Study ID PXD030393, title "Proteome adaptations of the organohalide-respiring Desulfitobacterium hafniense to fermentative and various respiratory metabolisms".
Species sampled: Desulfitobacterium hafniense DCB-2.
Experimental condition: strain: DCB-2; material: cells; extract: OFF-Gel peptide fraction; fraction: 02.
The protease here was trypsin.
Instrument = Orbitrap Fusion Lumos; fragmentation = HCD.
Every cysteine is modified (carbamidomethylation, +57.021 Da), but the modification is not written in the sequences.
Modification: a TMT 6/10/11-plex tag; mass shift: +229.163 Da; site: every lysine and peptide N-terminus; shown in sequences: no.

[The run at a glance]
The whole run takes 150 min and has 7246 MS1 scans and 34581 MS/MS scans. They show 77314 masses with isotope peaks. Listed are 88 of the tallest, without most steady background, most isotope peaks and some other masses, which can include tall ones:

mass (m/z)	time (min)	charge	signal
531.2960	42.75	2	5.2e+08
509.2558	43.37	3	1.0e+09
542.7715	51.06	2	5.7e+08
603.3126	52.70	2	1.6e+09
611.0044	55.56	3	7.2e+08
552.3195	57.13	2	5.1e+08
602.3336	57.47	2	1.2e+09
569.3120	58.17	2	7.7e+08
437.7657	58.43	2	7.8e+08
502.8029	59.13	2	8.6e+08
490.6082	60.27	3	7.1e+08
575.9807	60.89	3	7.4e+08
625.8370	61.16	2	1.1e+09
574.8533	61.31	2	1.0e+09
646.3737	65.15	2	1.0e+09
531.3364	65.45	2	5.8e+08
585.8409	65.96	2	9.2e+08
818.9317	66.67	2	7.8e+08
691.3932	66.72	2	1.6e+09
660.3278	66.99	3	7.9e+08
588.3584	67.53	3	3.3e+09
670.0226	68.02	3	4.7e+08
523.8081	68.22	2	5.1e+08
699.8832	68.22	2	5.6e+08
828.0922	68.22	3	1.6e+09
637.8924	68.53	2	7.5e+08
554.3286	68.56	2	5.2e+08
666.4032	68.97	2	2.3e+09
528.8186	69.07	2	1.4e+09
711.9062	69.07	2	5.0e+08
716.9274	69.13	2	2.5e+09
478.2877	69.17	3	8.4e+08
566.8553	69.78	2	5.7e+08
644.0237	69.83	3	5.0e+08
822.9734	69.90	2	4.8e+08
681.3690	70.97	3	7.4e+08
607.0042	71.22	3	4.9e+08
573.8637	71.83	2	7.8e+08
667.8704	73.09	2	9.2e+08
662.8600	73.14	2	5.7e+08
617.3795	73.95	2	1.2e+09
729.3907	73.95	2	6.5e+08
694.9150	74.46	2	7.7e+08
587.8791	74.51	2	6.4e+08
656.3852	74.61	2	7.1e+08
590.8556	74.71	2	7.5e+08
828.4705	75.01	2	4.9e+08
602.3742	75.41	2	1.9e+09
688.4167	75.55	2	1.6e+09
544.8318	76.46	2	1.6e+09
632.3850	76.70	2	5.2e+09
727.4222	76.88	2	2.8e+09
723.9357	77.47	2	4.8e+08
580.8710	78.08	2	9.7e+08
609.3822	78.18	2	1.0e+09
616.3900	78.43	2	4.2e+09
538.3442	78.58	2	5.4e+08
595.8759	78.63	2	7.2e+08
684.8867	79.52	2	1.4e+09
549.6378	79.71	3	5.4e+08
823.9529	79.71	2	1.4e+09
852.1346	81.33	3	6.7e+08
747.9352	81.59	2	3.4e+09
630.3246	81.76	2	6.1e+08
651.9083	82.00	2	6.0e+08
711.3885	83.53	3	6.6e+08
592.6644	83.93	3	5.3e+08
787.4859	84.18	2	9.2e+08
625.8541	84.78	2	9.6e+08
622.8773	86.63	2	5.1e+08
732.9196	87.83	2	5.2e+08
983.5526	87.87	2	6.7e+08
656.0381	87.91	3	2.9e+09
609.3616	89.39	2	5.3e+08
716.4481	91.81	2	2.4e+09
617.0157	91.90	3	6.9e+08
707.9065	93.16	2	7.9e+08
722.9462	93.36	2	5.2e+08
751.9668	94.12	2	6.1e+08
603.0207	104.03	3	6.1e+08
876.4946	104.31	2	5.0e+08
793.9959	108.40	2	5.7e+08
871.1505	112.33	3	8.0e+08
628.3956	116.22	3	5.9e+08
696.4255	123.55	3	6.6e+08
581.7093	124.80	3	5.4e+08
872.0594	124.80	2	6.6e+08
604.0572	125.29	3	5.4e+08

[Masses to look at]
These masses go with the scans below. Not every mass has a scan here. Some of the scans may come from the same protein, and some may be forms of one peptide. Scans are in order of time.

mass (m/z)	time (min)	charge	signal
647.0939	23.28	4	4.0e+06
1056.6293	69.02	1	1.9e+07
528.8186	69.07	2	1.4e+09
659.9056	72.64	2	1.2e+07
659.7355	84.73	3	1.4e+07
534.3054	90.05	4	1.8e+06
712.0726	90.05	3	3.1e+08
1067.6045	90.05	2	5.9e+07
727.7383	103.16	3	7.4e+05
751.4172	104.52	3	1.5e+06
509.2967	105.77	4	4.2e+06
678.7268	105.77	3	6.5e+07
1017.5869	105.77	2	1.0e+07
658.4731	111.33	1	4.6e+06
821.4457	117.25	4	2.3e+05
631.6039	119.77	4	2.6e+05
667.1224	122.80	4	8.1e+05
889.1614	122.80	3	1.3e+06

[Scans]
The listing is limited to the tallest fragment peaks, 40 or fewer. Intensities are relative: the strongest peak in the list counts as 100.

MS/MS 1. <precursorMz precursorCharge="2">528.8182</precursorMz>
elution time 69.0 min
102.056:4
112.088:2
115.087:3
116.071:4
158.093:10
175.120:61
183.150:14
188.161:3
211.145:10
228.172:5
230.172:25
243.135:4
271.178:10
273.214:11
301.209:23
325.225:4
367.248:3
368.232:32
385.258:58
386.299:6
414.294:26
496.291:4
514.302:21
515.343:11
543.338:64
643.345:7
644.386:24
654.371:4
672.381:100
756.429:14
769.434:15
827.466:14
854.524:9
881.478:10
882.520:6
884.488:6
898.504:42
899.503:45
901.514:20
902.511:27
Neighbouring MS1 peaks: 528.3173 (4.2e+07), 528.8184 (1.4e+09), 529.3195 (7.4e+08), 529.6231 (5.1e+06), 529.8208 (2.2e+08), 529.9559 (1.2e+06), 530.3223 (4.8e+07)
Identified fragments: imm(E) = 102.056 | imm(R-NH3) = 112.088 | y1-NH3 = 158.093 | y1 = 175.120 | PL-CO internal = 183.150 | PL internal = 211.145 | intact tag = 230.172 | LE internal = 243.135 | y2-NH3 = 271.178 | a1 = 273.214 | b1 = 301.209 | y3-H2O = 367.248 | y3-NH3 = 368.232 | y3 = 385.258 | a2 = 386.299 | b2 = 414.294 | y4-H2O = 496.291 | y4 = 514.302 | a3 = 515.343 | b3 = 543.338 | y5 = 643.345 | a4 = 644.386 | b4-H2O = 654.371 | b4 = 672.381 | y6 = 756.429 | b5 = 769.434 | a6 = 854.524 | b6 = 882.520
Putative peptide: ALEEPLR, 99%

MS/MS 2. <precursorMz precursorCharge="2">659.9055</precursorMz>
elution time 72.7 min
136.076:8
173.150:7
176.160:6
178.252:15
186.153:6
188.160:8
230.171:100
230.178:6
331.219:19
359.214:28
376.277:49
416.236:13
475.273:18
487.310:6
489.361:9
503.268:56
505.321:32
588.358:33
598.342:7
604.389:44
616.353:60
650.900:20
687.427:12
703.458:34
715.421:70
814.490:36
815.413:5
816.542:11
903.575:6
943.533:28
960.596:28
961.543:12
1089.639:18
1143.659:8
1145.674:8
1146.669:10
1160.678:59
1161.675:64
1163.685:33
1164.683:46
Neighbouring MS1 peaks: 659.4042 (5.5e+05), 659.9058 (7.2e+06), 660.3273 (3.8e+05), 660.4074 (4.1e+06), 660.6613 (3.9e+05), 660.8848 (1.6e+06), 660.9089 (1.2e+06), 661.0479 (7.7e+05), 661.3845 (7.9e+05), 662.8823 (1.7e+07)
Identified fragments: intact tag = 230.171 | a1 = 331.219 | b1 = 359.214 | y1 = 376.277 | b2 = 416.236 | a3 = 475.273 | y2-H2O = 487.310 | b3 = 503.268 | y2 = 505.321 | a4 = 588.358 | b4-H2O = 598.342 | y3 = 604.389 | b4 = 616.353 | precursor-H2O^2 = 650.900 | a5 = 687.427 | y4 = 703.458 | b5 = 715.421 | b6 = 814.490 | y5 = 816.542 | y6 = 903.575 | b7 = 943.533 | y7 = 960.596
Putative peptide: EGSIVVEK, 99%

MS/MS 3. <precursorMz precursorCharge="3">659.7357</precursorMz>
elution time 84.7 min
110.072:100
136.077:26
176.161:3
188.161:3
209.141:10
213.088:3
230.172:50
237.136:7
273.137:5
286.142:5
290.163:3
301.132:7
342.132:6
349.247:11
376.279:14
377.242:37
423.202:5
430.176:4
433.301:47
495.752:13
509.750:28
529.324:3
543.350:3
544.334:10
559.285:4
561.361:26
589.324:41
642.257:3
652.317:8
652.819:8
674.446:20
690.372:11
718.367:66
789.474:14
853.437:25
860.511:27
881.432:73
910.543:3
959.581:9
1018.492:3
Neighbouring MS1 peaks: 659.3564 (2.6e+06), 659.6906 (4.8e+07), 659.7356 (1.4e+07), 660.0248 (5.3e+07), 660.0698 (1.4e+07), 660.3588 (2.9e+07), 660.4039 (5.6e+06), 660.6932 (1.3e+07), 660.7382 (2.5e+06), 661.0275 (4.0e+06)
Identified fragments: intact tag = 230.172 | y1 = 376.279 | b3 = 529.324
Putative peptide: ALDSLKLTGDEK, 60%

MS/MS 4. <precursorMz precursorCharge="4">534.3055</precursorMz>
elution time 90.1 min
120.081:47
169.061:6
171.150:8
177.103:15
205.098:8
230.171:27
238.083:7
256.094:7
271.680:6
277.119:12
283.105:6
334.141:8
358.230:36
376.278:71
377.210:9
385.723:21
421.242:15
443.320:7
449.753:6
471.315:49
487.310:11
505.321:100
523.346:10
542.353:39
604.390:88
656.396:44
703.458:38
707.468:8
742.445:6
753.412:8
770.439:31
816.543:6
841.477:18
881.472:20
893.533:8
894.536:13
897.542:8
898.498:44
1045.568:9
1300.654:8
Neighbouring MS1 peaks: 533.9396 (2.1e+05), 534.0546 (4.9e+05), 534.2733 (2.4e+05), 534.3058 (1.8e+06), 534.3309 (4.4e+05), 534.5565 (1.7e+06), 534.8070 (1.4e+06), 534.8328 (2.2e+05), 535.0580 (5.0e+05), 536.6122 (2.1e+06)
Compared with scan 2, the neutral mass is about 815.40 Da heavier. Shared peaks include that scan's y1, y2, y3, y4 and y5.
Identified fragments: imm(F) = 120.081 | GF-CO internal = 177.103 | GF internal = 205.098 | intact tag = 230.171 | FE internal = 277.119 | GFE internal = 334.141 | b1 = 358.230 | y1 = 376.278 | a2 = 443.320 | b2 = 471.315 | y2-H2O = 487.310 | y2 = 505.321 | b3 = 542.353 | y3 = 604.390 | b4 = 656.396 | y4 = 703.458 | a5 = 742.445 | b5-NH3 = 753.412 | b5 = 770.439 | y5 = 816.543 | b6 = 841.477 | b7-NH3 = 881.472 | b7 = 898.498 | b8 = 1045.568 | b11-H2O = 1300.654
Putative peptide: QIANNAGFEGSIVVEK, 99%

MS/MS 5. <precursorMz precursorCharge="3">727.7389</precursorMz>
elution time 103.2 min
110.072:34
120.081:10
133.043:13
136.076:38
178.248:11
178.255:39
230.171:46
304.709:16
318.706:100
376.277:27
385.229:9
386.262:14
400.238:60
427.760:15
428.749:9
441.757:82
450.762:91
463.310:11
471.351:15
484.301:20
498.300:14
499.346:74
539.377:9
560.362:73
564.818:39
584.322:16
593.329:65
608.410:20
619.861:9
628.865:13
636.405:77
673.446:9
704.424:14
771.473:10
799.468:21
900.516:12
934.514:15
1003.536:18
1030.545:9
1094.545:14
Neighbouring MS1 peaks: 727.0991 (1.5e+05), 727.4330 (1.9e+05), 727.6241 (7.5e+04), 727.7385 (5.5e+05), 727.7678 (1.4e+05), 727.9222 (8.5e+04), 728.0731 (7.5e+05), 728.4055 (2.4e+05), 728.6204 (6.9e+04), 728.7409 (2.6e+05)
Identified fragments: imm(C(cam)) = 133.043 | intact tag = 230.171 | y1 = 376.277 | y2 = 463.310 | b3-CH4SO = 539.377 | y3 = 560.362 | y4 = 673.446 | b4 = 704.424 | b6 = 934.514 | b7-CH4SO = 1030.545 | b7 = 1094.545
Putative peptide: M(+15.99)LLTTECLVSDIPSK, 90%

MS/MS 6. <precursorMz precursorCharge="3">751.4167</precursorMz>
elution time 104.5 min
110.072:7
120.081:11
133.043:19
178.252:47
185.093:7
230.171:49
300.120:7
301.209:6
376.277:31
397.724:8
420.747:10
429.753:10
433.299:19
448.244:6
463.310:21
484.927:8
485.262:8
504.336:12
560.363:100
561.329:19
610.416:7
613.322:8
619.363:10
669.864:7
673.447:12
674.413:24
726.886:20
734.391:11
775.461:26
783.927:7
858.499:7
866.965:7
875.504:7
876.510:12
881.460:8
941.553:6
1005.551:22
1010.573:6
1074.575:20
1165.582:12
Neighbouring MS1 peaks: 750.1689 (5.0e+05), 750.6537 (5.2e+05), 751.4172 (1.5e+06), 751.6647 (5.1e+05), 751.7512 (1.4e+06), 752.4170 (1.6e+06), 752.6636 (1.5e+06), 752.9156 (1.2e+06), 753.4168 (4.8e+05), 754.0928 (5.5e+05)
Compared with scan 5, the neutral mass is about 71.03 Da heavier. The peaks in common include that scan's y1, y2, y3 and y4. Shifted by that mass: that scan's b4 to 775.461 (b5 here), b6 to 1005.551 (b7 here), b7 to 1165.582 (b8 here).
Identified fragments: imm(C(cam)) = 133.043 | PS internal = 185.093 | intact tag = 230.171 | b1 = 301.209 | y1 = 376.277 | b2 = 448.244 | y2 = 463.310 | y3 = 560.363 | b3 = 561.329 | b4-CH4SO = 610.416 | y4 = 673.447 | b4 = 674.413 | b5 = 775.461 | b6-H2O = 858.499 | y6 = 875.504 | b6 = 876.510 | b7-CH4SO = 941.553 | b7 = 1005.551 | b8 = 1165.582
Putative peptide: AM(+15.99)LLTTECLVSDIPSK, 99%

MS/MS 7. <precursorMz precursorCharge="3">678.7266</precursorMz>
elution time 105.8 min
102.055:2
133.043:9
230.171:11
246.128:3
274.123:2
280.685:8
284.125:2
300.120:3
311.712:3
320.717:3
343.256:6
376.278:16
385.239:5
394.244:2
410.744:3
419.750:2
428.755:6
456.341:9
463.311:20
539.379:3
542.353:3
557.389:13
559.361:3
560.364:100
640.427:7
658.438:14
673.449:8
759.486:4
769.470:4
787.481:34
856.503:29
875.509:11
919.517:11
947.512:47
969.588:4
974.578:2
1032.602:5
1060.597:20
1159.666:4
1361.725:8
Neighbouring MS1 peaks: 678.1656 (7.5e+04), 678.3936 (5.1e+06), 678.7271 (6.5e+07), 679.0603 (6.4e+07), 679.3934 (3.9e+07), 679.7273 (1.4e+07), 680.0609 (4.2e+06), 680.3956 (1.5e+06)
Compared with scan 5, this peptide measures about 147.04 Da lighter. The peaks in common include that scan's y1, y2, y3 and y4. Moved by the same mass: scan 5's b4 to 557.389 (b3 here), b6 to 787.481 (b5 here), b7 to 947.512 (b6 here).
Identified fragments: imm(E) = 102.055 | imm(C(cam)) = 133.043 | intact tag = 230.171 | CL-CO internal = 246.128 | CL internal = 274.123 | y3^2 = 280.685 | b1 = 343.256 | y1 = 376.278 | b2 = 456.341 | y2 = 463.311 | b3-H2O = 539.379 | y3-H2O = 542.353 | b3 = 557.389 | y3 = 560.364 | b4-H2O = 640.427 | b4 = 658.438 | y4 = 673.449 | a5 = 759.486 | b5-H2O = 769.470 | b5 = 787.481 | y6 = 875.509 | a6 = 919.517 | b6 = 947.512 | y7 = 974.578 | a7 = 1032.602 | b7 = 1060.597 | b8 = 1159.666 | b10 = 1361.725
Putative peptide: LLTTECLVSDIPSK, 99%

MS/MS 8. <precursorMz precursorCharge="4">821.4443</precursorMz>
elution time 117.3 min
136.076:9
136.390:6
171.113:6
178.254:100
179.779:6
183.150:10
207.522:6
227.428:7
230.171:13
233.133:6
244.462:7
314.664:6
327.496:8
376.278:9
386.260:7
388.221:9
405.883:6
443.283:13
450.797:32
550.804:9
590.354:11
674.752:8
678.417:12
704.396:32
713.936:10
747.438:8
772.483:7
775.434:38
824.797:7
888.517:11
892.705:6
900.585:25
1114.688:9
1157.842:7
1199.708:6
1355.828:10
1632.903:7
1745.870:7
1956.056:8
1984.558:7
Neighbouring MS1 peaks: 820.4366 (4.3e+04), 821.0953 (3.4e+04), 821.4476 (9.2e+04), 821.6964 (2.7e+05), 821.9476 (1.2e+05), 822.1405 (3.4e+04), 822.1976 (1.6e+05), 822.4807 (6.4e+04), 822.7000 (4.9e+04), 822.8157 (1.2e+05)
Identified fragments: imm(Y) = 136.076 | GI internal = 171.113 | intact tag = 230.171 | b2 = 386.260 | b3 = 443.283 | y6^2 = 450.797 | b4 = 590.354 | y11^2 = 678.417 | b5 = 704.396 | y12^2 = 713.936 | a6 = 747.438 | b6 = 775.434 | b7 = 888.517 | y6 = 900.585 | y8 = 1114.688 | y11 = 1355.828
Putative peptide: GVGFNALTEAYEDM(+15.99)IAAGIVDPAKVTR, 90%

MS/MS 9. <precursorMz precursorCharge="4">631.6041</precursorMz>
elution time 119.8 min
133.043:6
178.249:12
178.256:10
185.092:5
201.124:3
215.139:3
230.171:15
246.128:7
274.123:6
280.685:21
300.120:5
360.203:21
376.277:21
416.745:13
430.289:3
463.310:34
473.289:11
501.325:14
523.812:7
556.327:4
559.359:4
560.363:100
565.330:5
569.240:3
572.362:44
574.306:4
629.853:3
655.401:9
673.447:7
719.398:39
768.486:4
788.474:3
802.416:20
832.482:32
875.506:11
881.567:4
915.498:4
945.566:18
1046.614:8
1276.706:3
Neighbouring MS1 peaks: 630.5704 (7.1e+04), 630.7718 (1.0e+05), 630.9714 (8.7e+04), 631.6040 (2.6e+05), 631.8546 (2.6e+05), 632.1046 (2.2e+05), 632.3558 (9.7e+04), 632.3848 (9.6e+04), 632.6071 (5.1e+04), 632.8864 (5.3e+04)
Compared with scan 6, this peptide measures about 271.16 Da heavier. The peaks in common include that scan's y1, y2, y3, y4 and y6. Shifted by that mass: that scan's b1 to 572.362 (b4 here), b2 to 719.398 (b5 here), b3 to 832.482 (b6 here), b4 to 945.566 (b7 here), b5 to 1046.614 (b8 here).
Identified fragments: imm(C(cam)) = 133.043 | PS internal = 185.092 | LT internal = 215.139 | intact tag = 230.171 | CL-CO internal = 246.128 | CL internal = 274.123 | y3^2 = 280.685 | y1 = 376.277 | b2 = 430.289 | y2 = 463.310 | b3 = 501.325 | y3 = 560.363 | b4 = 572.362 | b5-CH4SO = 655.401 | y4 = 673.447 | b5 = 719.398 | b6-CH4SO = 768.486 | y5 = 788.474 | b6 = 832.482 | y6 = 875.506 | b7-CH4SO = 881.567 | b7 = 945.566 | b8 = 1046.614 | b10 = 1276.706
Putative peptide: SIAAM(+15.99)LLTTECLVSDIPSK, 99%

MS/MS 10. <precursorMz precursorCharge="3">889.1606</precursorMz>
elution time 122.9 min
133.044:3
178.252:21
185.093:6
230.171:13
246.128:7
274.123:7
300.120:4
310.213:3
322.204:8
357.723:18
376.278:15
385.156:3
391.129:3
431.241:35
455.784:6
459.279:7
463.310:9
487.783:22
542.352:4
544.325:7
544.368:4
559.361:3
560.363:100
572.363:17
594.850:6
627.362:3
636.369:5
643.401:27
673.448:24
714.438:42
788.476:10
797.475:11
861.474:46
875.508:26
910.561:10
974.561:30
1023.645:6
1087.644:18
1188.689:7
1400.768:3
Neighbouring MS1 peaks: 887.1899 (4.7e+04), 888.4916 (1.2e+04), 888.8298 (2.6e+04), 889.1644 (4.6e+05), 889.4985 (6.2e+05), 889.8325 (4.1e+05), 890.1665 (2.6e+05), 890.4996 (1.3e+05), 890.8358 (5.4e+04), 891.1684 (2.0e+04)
Against scan 9, this peptide measures about 142.07 Da heavier. The peaks in common include that scan's y1, y2, y3, y4, y5 and y6. Moved by the same mass: that scan's b2 to 572.363 (b4 here), b3 to 643.401 (b5 here), b4 to 714.438 (b6 here), b5 to 861.474 (b7 here), b6 to 974.561 (b8 here).
Identified fragments: imm(C(cam)) = 133.044 | PS internal = 185.093 | intact tag = 230.171 | CL-CO internal = 246.128 | CL internal = 274.123 | y1 = 376.278 | TEC internal = 391.129 | b3 = 459.279 | y2 = 463.310 | y3-H2O = 542.352 | a4 = 544.368 | y3 = 560.363 | b4 = 572.363 | b5 = 643.401 | y4 = 673.448 | b6 = 714.438 | y5 = 788.476 | b7-CH4SO = 797.475 | b7 = 861.474 | y6 = 875.508 | b8-CH4SO = 910.561 | b8 = 974.561 | b9-CH4SO = 1023.645 | b9 = 1087.644 | b10 = 1188.689 | b12-H2O = 1400.768
Putative peptide: AASIAAM(+15.99)LLTTECLVSDIPSK, 95%

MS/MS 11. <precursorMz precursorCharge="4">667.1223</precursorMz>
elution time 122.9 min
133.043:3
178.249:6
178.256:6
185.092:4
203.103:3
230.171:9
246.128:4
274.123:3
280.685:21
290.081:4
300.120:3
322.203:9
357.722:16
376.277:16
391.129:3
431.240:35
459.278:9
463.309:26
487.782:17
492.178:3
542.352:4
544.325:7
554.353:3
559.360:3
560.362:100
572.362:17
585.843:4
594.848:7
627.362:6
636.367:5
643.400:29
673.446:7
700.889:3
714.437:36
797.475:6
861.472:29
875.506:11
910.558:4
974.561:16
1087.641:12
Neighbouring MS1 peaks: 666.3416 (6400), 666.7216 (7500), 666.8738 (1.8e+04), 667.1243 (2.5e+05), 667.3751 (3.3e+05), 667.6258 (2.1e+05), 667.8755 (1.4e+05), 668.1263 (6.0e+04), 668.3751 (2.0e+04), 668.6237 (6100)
Same neutral mass as scan 10, at another charge and at about the same time. Recurring here: scan 10's b7, b8, b9, y1, y2, y3, y4 and y6.
Identified fragments: imm(C(cam)) = 133.043 | PS internal = 185.092 | TT internal = 203.103 | intact tag = 230.171 | CL-CO internal = 246.128 | CL internal = 274.123 | y3^2 = 280.685 | EC internal = 290.081 | y1 = 376.277 | TEC internal = 391.129 | b3 = 459.278 | y2 = 463.309 | TTEC internal = 492.178 | y3-H2O = 542.352 | b4-H2O = 554.353 | y3 = 560.362 | b4 = 572.362 | b5 = 643.400 | y4 = 673.446 | b6 = 714.437 | b7-CH4SO = 797.475 | b7 = 861.472 | y6 = 875.506 | b8-CH4SO = 910.558 | b8 = 974.561 | b9 = 1087.641
Putative peptide: AASIAAM(+15.99)LLTTECLVSDIPSK, 98%

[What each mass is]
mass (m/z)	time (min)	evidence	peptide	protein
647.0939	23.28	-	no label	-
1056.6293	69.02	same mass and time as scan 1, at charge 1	ALEEPLR	groEL
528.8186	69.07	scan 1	ALEEPLR	groEL
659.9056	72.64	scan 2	EGSIVVEK	groEL
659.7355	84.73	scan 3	ALDSLKLTGDEK (uncertain)	groEL, if the peptide is right
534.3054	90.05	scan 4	QIANNAGFEGSIVVEK	groEL
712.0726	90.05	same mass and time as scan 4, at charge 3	QIANNAGFEGSIVVEK	groEL
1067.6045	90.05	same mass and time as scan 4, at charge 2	QIANNAGFEGSIVVEK	groEL
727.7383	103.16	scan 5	M(+15.99)LLTTECLVSDIPSK	groEL
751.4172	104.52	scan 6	AM(+15.99)LLTTECLVSDIPSK	groEL
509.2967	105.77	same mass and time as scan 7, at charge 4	LLTTECLVSDIPSK	groEL
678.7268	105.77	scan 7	LLTTECLVSDIPSK	groEL
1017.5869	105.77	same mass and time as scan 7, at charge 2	LLTTECLVSDIPSK	groEL
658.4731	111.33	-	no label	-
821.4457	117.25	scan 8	GVGFNALTEAYEDM(+15.99)IAAGIVDPAKVTR	groEL
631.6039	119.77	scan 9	SIAAM(+15.99)LLTTECLVSDIPSK	groEL
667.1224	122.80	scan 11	AASIAAM(+15.99)LLTTECLVSDIPSK	groEL
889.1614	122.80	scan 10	AASIAAM(+15.99)LLTTECLVSDIPSK	groEL

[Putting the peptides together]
- Scans 1, 2, 4, 5, 6, 7, 8, 9, 10 and 11: 9 peptides of Chaperonin GroEL (groEL, B8FNT7). These scans cover residues 443-465, 472-498 and 504-524 of its 544 residues. Scan 3 may belong here too.